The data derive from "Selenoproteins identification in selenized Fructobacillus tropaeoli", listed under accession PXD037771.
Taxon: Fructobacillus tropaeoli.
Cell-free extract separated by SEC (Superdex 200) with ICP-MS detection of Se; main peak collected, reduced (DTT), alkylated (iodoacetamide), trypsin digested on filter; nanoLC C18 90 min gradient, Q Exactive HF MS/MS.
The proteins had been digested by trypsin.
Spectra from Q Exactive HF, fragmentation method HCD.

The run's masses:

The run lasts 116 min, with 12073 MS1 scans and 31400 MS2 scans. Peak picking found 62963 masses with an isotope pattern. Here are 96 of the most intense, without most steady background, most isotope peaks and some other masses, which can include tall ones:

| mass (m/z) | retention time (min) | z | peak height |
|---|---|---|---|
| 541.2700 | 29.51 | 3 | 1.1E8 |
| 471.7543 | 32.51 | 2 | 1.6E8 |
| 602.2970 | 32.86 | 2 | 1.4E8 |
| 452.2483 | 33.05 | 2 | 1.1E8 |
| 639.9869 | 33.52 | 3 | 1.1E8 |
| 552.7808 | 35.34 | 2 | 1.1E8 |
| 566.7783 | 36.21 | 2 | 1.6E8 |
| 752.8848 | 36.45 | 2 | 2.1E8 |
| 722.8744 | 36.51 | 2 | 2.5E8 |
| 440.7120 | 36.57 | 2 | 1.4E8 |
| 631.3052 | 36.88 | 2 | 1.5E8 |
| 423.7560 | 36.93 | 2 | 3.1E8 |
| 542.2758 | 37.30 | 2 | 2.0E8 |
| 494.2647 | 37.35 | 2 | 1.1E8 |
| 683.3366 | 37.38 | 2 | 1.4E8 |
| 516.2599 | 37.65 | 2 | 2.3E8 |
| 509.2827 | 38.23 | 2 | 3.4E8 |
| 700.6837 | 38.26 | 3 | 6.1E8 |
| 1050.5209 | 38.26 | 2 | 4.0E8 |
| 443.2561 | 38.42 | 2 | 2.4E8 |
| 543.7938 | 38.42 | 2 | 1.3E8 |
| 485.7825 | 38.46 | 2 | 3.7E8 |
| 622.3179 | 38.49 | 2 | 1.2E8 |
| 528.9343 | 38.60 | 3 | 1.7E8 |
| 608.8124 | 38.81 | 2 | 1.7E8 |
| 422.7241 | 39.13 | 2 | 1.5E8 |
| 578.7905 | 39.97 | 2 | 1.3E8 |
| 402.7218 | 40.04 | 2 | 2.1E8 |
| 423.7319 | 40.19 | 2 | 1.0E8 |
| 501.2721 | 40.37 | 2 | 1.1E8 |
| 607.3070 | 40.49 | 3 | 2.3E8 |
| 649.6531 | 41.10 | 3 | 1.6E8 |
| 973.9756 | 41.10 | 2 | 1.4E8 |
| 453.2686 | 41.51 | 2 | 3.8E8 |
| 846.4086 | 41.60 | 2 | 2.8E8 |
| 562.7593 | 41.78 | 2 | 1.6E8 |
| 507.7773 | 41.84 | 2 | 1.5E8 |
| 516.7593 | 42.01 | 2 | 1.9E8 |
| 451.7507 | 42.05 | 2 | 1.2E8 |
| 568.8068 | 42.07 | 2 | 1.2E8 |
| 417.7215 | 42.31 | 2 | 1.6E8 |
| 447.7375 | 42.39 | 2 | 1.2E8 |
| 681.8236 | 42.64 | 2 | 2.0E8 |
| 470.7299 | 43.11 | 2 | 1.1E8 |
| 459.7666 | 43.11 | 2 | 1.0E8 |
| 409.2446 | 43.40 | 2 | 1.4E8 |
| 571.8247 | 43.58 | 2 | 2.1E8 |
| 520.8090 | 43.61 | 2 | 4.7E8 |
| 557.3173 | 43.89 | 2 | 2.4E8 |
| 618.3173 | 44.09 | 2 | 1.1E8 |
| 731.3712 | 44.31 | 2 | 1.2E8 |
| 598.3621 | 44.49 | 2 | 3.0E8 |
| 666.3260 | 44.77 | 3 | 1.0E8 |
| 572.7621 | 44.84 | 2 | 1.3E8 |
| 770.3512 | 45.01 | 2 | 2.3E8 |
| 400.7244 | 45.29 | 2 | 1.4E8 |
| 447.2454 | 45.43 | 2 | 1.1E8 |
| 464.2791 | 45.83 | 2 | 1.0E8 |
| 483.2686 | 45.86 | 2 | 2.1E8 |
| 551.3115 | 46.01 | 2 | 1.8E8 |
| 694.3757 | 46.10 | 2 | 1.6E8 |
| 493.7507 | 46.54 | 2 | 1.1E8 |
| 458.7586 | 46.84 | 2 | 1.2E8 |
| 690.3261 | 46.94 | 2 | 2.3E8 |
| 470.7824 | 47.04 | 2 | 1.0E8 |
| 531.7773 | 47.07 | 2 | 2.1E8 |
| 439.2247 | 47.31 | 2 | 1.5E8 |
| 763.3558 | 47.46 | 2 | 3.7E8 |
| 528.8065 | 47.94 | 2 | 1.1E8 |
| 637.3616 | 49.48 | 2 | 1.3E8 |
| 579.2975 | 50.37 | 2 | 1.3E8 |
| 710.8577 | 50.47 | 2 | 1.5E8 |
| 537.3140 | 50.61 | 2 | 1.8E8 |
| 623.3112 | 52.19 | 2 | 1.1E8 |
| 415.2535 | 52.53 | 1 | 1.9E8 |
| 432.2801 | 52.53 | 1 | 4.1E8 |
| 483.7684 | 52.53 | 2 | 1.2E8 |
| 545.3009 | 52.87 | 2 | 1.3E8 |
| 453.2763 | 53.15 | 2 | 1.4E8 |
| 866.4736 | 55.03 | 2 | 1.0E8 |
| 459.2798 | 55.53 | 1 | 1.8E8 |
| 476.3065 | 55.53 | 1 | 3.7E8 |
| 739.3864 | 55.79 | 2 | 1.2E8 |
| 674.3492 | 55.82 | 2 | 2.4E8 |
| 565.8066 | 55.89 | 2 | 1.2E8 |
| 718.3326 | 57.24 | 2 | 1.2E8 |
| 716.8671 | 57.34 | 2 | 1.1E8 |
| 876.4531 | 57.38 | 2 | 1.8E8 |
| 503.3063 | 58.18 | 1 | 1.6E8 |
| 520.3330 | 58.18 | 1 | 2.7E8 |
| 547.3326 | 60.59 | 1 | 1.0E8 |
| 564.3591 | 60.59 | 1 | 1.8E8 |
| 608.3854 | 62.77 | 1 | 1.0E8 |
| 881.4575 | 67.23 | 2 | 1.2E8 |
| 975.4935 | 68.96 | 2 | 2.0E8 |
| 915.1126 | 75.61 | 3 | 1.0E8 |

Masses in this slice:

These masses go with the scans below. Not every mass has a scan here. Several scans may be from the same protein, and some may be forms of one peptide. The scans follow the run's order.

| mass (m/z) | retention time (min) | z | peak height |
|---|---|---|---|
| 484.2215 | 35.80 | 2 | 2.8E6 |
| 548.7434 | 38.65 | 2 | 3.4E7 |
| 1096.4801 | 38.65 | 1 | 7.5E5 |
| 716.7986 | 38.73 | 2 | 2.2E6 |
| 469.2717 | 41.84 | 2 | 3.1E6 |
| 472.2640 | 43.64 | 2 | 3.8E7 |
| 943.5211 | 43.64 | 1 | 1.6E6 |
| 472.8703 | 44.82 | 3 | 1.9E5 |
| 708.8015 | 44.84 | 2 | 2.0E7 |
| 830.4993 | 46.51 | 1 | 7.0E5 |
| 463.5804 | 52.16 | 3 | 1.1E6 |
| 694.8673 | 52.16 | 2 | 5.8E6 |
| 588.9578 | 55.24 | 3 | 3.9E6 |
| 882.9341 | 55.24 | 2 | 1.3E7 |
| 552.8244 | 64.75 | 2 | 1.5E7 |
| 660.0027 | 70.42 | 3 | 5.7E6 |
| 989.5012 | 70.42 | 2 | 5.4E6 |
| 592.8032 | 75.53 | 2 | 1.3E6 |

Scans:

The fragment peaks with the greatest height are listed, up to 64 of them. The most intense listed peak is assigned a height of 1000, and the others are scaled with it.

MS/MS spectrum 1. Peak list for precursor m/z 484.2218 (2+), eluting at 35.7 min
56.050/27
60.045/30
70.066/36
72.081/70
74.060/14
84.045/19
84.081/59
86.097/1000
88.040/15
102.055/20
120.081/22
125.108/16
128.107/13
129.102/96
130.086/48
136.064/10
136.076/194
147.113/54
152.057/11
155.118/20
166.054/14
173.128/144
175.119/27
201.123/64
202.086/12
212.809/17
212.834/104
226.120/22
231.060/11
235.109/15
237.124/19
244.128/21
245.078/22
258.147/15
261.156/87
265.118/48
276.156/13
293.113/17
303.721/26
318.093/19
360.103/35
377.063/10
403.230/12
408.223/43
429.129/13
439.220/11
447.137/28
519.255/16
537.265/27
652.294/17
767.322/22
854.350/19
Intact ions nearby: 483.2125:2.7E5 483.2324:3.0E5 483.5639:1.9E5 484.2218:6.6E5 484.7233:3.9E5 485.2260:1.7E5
Leading candidate: LSDDEFNK (confident, 99%)
Fragment matches: {"immonium S": 60.045, "immonium E-H2O": 84.045, "immonium K-NH3": 84.081, "immonium L/I": 86.097, "immonium D": 88.040, "immonium E": 102.055, "immonium F": 120.081, "y1-H2O": 129.102, "y1-NH3": 130.086, "y1": 147.113, "a2": 173.128, "b2": 201.123, "internal DD": 231.060, "y2-NH3": 244.128, "internal DE": 245.078, "y2": 261.156, "internal SDD": 318.093, "internal DDE": 360.103, "y3": 408.223, "internal SDDE": 447.137, "y4-H2O": 519.255, "y4": 537.265, "y5": 652.294, "y6": 767.322, "y7": 854.350}

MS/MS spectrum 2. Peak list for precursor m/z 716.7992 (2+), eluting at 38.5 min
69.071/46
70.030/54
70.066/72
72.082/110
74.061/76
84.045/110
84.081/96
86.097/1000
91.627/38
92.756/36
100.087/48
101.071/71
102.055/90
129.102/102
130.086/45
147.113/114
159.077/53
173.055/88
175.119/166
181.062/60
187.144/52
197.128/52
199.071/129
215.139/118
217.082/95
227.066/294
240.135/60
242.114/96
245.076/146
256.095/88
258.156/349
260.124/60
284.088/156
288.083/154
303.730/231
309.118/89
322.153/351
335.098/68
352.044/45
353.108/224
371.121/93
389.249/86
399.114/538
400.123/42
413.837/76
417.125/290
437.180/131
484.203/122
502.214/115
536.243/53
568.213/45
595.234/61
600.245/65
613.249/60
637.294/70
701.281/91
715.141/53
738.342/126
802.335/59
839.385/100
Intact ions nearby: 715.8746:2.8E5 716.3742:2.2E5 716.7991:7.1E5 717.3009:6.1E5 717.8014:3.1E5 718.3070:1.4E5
Leading candidate: EDGDITTTYDM[+15.9949]R (confident, 99%)
Fragment matches: {"immonium T": 74.061, "immonium E-H2O": 84.045, "immonium L/I": 86.097, "a1": 102.055, "internal DG": 173.055, "y1": 175.119, "internal IT-CO": 187.144, "internal IT-H2O": 197.128, "internal IT": 215.139, "a2": 217.082, "b2-H2O": 227.066, "b2": 245.076, "y2-CH4SO": 258.156, "b3-H2O": 284.088, "internal DGD": 288.083, "y2": 322.153, "b4-H2O": 399.114, "b4": 417.125, "y3": 437.180, "y4-CH4SO": 536.243, "y4": 600.245, "b6-H2O": 613.249, "y5-CH4SO": 637.294, "y6-CH4SO": 738.342, "y6": 802.335, "y7-CH4SO": 839.385}

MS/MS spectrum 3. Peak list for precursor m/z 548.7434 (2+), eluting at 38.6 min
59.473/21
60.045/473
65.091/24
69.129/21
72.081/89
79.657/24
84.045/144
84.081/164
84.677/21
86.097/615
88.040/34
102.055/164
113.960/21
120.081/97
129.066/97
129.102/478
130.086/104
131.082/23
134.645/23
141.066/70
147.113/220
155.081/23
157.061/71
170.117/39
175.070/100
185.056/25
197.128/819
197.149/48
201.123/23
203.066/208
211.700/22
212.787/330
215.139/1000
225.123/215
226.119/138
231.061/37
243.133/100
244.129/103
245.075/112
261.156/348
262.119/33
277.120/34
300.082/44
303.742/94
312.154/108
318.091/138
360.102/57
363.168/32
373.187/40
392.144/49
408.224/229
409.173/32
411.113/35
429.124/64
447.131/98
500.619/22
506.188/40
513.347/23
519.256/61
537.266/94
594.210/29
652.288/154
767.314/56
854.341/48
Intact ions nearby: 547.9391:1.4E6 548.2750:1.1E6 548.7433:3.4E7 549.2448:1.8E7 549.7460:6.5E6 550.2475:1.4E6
Relative to scan 1, the neutral mass is about 129.04 Da heavier. Recurring here: scan 1's y1, y2, y3, y4, y5, y6 and y7.
Leading candidate: ELSDDEFNK (confident, 99%)
Fragment matches: {"immonium S": 60.045, "immonium E-H2O": 84.045, "immonium K-NH3": 84.081, "immonium L/I": 86.097, "immonium D": 88.040, "a1": 102.055, "immonium F": 120.081, "y1-H2O": 129.102, "y1-NH3": 130.086, "y1": 147.113, "internal SD-CO": 175.070, "internal SD-H2O": 185.056, "internal LS": 201.123, "internal SD": 203.066, "a2": 215.139, "b2-H2O": 225.123, "internal DD": 231.061, "b2": 243.133, "y2-NH3": 244.129, "internal DE": 245.075, "y2": 261.156, "internal FN": 262.119, "internal EF": 277.120, "internal SDD-H2O": 300.082, "b3-H2O": 312.154, "internal SDD": 318.091, "internal DDE": 360.102, "internal DEF": 392.144, "y3": 408.224, "internal SDDE": 447.131, "internal DEFN": 506.188, "y4-H2O": 519.256, "y4": 537.266, "y5": 652.288, "y6": 767.314, "y7": 854.341}

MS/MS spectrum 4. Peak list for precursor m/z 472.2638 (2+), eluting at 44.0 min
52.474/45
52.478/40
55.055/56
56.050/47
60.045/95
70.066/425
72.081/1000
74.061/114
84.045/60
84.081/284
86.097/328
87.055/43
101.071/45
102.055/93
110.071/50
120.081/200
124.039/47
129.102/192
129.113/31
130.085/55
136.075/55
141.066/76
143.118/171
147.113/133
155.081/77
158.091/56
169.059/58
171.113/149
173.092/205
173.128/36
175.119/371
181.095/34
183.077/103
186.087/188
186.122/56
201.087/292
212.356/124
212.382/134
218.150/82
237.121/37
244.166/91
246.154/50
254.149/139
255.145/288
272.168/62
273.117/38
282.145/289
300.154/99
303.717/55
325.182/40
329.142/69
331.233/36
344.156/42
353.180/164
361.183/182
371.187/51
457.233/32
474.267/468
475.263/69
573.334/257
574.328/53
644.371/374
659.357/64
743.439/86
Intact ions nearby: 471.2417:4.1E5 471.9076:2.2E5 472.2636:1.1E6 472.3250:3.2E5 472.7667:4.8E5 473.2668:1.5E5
Leading candidate: EAVAVLADR (confident, 99%)
Fragment matches: {"immonium V": 72.081, "immonium E-H2O": 84.045, "immonium L/I": 86.097, "a1": 102.055, "immonium R": 129.113, "internal AV-CO": 143.118, "y1-NH3": 158.091, "internal AV": 171.113, "a2": 173.092, "y1": 175.119, "b2-H2O": 183.077, "b2": 201.087, "y2-NH3": 273.117, "b3-H2O": 282.145, "b3": 300.154, "y3-NH3": 344.156, "b4-H2O": 353.180, "y3": 361.183, "y4": 474.267, "y5": 573.334, "y6": 644.371, "y7": 743.439}

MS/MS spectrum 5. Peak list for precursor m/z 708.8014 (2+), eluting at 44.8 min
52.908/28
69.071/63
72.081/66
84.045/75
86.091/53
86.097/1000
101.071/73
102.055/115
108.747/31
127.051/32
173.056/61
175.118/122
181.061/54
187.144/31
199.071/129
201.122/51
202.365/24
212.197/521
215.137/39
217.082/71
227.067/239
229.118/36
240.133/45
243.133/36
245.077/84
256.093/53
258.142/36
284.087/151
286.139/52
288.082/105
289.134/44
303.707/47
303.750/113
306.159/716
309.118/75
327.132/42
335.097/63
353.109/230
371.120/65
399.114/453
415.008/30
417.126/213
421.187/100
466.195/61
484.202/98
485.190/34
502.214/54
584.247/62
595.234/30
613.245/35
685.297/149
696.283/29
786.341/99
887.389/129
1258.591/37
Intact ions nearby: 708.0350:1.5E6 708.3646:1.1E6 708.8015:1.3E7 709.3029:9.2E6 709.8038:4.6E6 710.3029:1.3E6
Relative to scan 2, the neutral mass is about 16.00 Da lighter. Recurring here: scan 2's b2, b4 and y1. Moved by the same mass: that scan's y2 to 306.159, y3 to 421.187, y4 to 584.247, y6 to 786.341.
Leading candidate: EDGDITTTYDMR (confident, 99%)
Fragment matches: {"immonium E-H2O": 84.045, "immonium L/I": 86.097, "a1": 102.055, "internal DG": 173.056, "y1": 175.118, "internal IT-CO": 187.144, "internal DI-CO": 201.122, "internal IT": 215.137, "a2": 217.082, "b2-H2O": 227.067, "internal DI": 229.118, "b2": 245.077, "b3-H2O": 284.087, "internal GDI": 286.139, "internal DGD": 288.082, "y2-NH3": 289.134, "y2": 306.159, "b4-H2O": 399.114, "b4": 417.126, "y3": 421.187, "y4": 584.247, "b6-H2O": 613.245, "y5": 685.297, "y6": 786.341, "y7": 887.389}

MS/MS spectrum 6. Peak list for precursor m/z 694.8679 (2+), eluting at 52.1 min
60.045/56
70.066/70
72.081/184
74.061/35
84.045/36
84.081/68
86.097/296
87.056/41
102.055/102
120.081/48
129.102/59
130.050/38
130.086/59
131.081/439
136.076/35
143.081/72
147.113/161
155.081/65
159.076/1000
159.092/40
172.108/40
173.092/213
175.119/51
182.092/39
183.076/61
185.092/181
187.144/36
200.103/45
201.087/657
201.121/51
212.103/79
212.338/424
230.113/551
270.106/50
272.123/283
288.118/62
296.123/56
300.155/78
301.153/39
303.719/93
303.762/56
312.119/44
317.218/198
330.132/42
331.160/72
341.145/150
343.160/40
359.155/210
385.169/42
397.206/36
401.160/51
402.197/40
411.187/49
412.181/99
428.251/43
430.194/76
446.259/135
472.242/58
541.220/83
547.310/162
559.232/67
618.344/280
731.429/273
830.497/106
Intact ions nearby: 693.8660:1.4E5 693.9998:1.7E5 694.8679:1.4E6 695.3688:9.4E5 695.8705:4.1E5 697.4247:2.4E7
Leading candidate: SAAEAEVLATEGLK (confident, 99%)
Fragment matches: {"a1": 60.045, "immonium V": 72.081, "immonium T": 74.061, "immonium E-H2O": 84.045, "immonium K-NH3": 84.081, "immonium L/I": 86.097, "immonium E": 102.055, "y1-H2O": 129.102, "y1-NH3": 130.086, "a2": 131.081, "internal AA": 143.081, "y1": 147.113, "internal AT-H2O": 155.081, "b2": 159.076, "internal AT": 173.092, "internal AE-H2O": 183.076, "internal AE": 201.087, "b3-H2O": 212.103, "b3": 230.113, "internal TEG-H2O": 270.106, "internal AAE": 272.123, "internal TEG": 288.118, "internal AEV": 300.155, "internal EAE-H2O": 312.119, "y3": 317.218, "internal EAE": 330.132, "a4": 331.160, "b4-H2O": 341.145, "internal AAEA": 343.160, "b4": 359.155, "a5": 402.197, "b5-H2O": 412.181, "y4-H2O": 428.251, "b5": 430.194, "y4": 446.259, "b6-H2O": 541.220, "y5": 547.310, "b6": 559.232, "y6": 618.344, "y7": 731.429, "y8": 830.497}

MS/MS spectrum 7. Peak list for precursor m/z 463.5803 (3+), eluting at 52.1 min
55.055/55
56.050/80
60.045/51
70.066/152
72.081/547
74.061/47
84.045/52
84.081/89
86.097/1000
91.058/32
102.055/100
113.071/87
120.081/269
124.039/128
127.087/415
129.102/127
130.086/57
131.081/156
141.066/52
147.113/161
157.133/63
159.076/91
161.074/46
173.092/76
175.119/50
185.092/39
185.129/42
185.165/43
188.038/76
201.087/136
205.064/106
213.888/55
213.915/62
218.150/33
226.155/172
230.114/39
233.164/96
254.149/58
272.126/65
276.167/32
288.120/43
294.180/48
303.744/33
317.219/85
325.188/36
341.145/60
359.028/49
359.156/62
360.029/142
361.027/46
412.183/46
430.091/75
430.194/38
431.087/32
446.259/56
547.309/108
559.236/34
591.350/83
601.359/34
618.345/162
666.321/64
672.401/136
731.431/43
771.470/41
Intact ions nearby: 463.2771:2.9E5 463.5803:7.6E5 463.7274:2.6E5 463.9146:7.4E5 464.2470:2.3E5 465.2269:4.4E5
The same neutral mass as scan 6, at another charge and at about the same time. The peaks in common include scan 6's b5, b6, y1, y3, y4, y5, y6 and y7.
Leading candidate: SAAEAEVLATEGLK (confident, 99%)
Fragment matches: {"a1": 60.045, "immonium V": 72.081, "y1++": 74.061, "immonium E-H2O": 84.045, "immonium K-NH3": 84.081, "immonium L/I": 86.097, "immonium E": 102.055, "y1-H2O": 129.102, "y1-NH3": 130.086, "a2": 131.081, "b2-H2O": 141.066, "y1": 147.113, "internal LA-CO": 157.133, "b2": 159.076, "internal AT": 173.092, "internal LA": 185.129, "internal AE": 201.087, "b3": 230.114, "internal AAE": 272.126, "internal TEG": 288.120, "y3": 317.219, "b4-H2O": 341.145, "b4": 359.156, "b5-H2O": 412.183, "b5": 430.194, "y4": 446.259, "y5": 547.309, "b6": 559.236, "y6": 618.345, "y7": 731.431}

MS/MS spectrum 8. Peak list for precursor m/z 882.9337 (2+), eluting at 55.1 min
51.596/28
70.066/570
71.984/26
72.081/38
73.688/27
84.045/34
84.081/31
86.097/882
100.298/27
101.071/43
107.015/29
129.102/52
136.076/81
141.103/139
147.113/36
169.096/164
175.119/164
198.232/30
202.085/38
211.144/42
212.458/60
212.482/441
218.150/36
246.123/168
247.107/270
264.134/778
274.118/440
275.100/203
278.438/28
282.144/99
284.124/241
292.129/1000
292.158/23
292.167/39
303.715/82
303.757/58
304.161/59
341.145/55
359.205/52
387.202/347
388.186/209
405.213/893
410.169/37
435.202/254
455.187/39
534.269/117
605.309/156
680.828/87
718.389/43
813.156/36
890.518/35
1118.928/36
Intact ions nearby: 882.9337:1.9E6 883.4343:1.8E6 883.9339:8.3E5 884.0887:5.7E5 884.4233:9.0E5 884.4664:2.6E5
Leading candidate: QYLPADGNSTLAVMER (confident, 99%)
Fragment matches: {"immonium P": 70.066, "immonium V": 72.081, "immonium E-H2O": 84.045, "immonium L/I": 86.097, "a1": 101.071, "immonium Y": 136.076, "internal PA-CO": 141.103, "internal PA": 169.096, "y1": 175.119, "internal LP": 211.144, "a2": 264.134, "b2-H2O": 274.118, "b2-NH3": 275.100, "internal PAD": 284.124, "b2": 292.129, "y2": 304.161, "internal PADG": 341.145, "b3-H2O": 387.202, "b3-NH3": 388.186, "b3": 405.213, "y3": 435.202, "internal PADGN": 455.187, "y4": 534.269, "y5": 605.309, "y13++": 680.828, "y6": 718.389}

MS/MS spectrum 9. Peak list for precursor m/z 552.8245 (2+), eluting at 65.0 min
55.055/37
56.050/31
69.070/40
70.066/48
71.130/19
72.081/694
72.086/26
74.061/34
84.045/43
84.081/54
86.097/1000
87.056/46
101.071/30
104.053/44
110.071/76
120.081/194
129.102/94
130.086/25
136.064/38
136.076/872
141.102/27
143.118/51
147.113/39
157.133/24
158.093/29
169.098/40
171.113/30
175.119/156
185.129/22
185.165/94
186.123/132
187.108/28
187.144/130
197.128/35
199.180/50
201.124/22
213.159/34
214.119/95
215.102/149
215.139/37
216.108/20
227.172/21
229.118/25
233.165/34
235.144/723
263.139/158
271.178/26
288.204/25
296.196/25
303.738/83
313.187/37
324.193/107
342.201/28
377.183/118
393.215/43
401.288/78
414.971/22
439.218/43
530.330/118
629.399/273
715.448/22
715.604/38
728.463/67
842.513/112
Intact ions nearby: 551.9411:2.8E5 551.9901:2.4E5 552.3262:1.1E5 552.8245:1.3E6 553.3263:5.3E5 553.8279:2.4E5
Leading candidate: YVNVVELLR (confident, 99%)
Fragment matches: {"immonium V": 72.081, "immonium E-H2O": 84.045, "immonium L/I": 86.097, "immonium N": 87.056, "immonium Y": 136.076, "y1-NH3": 158.093, "y1": 175.119, "internal VN-CO": 186.123, "internal VE-CO": 201.124, "internal VN": 214.119, "internal VE": 229.118, "a2": 235.144, "b2": 263.139, "y2-NH3": 271.178, "y2": 288.204, "internal VNV": 313.187, "internal VEL-H2O": 324.193, "internal VEL": 342.201, "b3": 377.183, "y3": 401.288, "y4": 530.330, "y5": 629.399, "y6": 728.463, "y7": 842.513}

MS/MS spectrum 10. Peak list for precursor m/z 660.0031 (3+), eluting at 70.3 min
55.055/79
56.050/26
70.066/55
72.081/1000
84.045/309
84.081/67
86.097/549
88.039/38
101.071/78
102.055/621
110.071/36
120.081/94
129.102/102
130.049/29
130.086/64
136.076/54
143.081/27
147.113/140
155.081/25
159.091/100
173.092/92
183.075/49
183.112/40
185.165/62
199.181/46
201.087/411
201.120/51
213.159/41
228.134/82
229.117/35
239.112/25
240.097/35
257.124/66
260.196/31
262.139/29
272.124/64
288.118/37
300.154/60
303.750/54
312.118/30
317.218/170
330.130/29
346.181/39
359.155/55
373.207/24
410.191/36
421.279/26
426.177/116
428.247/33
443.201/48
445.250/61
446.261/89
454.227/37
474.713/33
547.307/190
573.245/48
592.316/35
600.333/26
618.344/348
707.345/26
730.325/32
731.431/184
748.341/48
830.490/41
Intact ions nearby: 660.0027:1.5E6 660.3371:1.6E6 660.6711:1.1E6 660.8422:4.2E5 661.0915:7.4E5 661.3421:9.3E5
Relative to scan 6, the neutral mass is about 589.27 Da heavier. Shared peaks include that scan's y1, y3, y4, y5, y6, y7 and y8. Shifted by that mass: scan 6's b2 to 748.341 (b6 here).
Leading candidate: QQWFSAAEAEVLATEGLK (confident, 99%)
Fragment matches: {"immonium V": 72.081, "immonium E-H2O": 84.045, "immonium K-NH3": 84.081, "immonium L/I": 86.097, "a1": 101.071, "immonium E": 102.055, "immonium F": 120.081, "y1-H2O": 129.102, "y1-NH3": 130.086, "internal AA": 143.081, "y1": 147.113, "internal AT-H2O": 155.081, "immonium W": 159.091, "internal AT": 173.092, "internal AE-H2O": 183.075, "internal VL-CO": 185.165, "internal AE": 201.087, "internal VL": 213.159, "internal EV": 229.117, "b2-H2O": 239.112, "b2-NH3": 240.097, "b2": 257.124, "y2": 260.196, "internal AAE": 272.124, "internal TEG": 288.118, "internal AEV": 300.154, "internal EAE-H2O": 312.118, "y3": 317.218, "internal EAE": 330.130, "internal SAAE": 359.155, "b3-NH3": 426.177, "y4-H2O": 428.247, "b3": 443.201, "y4": 446.261, "y5": 547.307, "b4-NH3": 573.245, "y6-H2O": 600.333, "y6": 618.344, "b6-H2O": 730.325, "y7": 731.431, "b6": 748.341, "y8": 830.490}
Another precursor seems to contribute: LNVKPLMSHELTLDQVDDFVNGR/4 at m/z 660.84, with b2 228.134, y3 346.181, y4 445.250, y5 592.316, y6 707.345

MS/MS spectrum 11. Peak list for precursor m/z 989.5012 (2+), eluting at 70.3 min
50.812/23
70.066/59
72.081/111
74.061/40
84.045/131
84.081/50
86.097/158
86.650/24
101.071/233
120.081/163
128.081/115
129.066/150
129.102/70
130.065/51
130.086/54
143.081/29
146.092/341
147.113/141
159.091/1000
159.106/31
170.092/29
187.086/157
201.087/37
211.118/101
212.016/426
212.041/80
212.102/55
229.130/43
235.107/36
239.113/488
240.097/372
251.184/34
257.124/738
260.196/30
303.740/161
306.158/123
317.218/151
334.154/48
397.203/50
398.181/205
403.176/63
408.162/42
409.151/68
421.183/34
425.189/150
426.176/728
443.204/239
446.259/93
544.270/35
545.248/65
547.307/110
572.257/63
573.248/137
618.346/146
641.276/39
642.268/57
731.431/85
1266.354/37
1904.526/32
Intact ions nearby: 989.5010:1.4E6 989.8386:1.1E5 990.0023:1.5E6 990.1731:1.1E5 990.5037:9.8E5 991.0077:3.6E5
Same neutral mass as scan 10, at another charge and at about the same time. Recurring here: that scan's b3, y1, y2, y3, y4, y5, y6 and y7.
Leading candidate: QQWFSAAEAEVLATEGLK (confident, 99%)
Fragment matches: {"immonium V": 72.081, "immonium T": 74.061, "immonium E-H2O": 84.045, "immonium K-NH3": 84.081, "immonium L/I": 86.097, "a1": 101.071, "immonium F": 120.081, "y1-H2O": 129.102, "y1-NH3": 130.086, "internal AA": 143.081, "y1": 147.113, "immonium W": 159.091, "internal AE": 201.087, "a2": 229.130, "internal FS": 235.107, "b2-H2O": 239.113, "b2-NH3": 240.097, "b2": 257.124, "y2": 260.196, "internal WF-CO": 306.158, "y3": 317.218, "internal WF": 334.154, "b3-H2O": 425.189, "b3-NH3": 426.176, "b3": 443.204, "y4": 446.259, "y5": 547.307, "b4-H2O": 572.257, "b4-NH3": 573.248, "y6": 618.346, "y7": 731.431}

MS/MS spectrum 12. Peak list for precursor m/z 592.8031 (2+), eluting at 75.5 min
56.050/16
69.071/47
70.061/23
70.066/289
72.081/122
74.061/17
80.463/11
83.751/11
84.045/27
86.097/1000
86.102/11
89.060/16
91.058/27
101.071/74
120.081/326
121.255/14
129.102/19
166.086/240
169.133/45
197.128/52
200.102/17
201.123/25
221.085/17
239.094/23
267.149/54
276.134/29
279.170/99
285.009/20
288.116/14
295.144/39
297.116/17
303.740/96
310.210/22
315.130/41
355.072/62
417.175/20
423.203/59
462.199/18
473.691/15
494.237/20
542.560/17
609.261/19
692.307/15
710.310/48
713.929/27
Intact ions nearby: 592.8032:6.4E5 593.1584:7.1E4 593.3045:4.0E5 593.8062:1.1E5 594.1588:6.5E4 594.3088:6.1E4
Leading candidate: FFQADTPVIF (confident, 99%)
Fragment matches: {"immonium P": 70.066, "immonium V": 72.081, "immonium T": 74.061, "immonium Q-NH3": 84.045, "immonium L/I": 86.097, "immonium Q": 101.071, "immonium F": 120.081, "y1": 166.086, "internal PV-CO": 169.133, "internal PV": 197.128, "internal QA": 200.102, "a2": 267.149, "internal FQ": 276.134, "y2": 279.170, "b2": 295.144, "internal PVI": 310.210, "internal QAD": 315.130, "b3": 423.203, "internal FQAD": 462.199, "b4": 494.237, "b5": 609.261, "b6-H2O": 692.307, "b6": 710.310}

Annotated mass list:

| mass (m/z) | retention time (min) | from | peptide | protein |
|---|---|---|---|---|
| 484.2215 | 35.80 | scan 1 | LSDDEFNK | Phosphoketolase (A0A3F3H105) |
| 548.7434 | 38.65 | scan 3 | ELSDDEFNK | Phosphoketolase (A0A3F3H105) |
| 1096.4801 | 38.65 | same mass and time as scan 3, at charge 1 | ELSDDEFNK | Phosphoketolase (A0A3F3H105) |
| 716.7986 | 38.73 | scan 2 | EDGDITTTYDM[+15.9949]R | Phosphoketolase (A0A3F3H105) |
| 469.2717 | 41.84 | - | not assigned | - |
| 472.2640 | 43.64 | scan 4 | EAVAVLADR | Phosphoketolase (A0A3F3H105) |
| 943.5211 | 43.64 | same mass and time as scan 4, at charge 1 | EAVAVLADR | Phosphoketolase (A0A3F3H105) |
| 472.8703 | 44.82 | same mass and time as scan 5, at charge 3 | EDGDITTTYDMR | Phosphoketolase (A0A3F3H105) |
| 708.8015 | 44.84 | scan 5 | EDGDITTTYDMR | Phosphoketolase (A0A3F3H105) |
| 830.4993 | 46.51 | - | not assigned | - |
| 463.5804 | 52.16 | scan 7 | SAAEAEVLATEGLK | Phosphoketolase (A0A3F3H105) |
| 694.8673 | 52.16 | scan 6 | SAAEAEVLATEGLK | Phosphoketolase (A0A3F3H105) |
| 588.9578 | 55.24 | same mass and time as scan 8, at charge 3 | QYLPADGNSTLAVMER | Phosphoketolase (A0A3F3H105) |
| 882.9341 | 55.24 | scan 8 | QYLPADGNSTLAVMER | Phosphoketolase (A0A3F3H105) |
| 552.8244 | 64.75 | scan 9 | YVNVVELLR | Phosphoketolase (A0A3F3H105) |
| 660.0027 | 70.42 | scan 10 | QQWFSAAEAEVLATEGLK | Phosphoketolase (A0A3F3H105) |
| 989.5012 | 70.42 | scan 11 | QQWFSAAEAEVLATEGLK | Phosphoketolase (A0A3F3H105) |
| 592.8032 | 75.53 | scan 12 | FFQADTPVIF | Phosphoketolase (A0A3F3H105) |

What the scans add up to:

- Scans 1, 2, 3, 4, 5, 6, 7, 8, 9, 10, 11 and 12: 9 peptides of Phosphoketolase (FTRO_0080320, A0A3F3H105). These scans cover residues 574-589, 608-625, 671-679, 693-711, 740-751 and 764-772 of its 817 residues.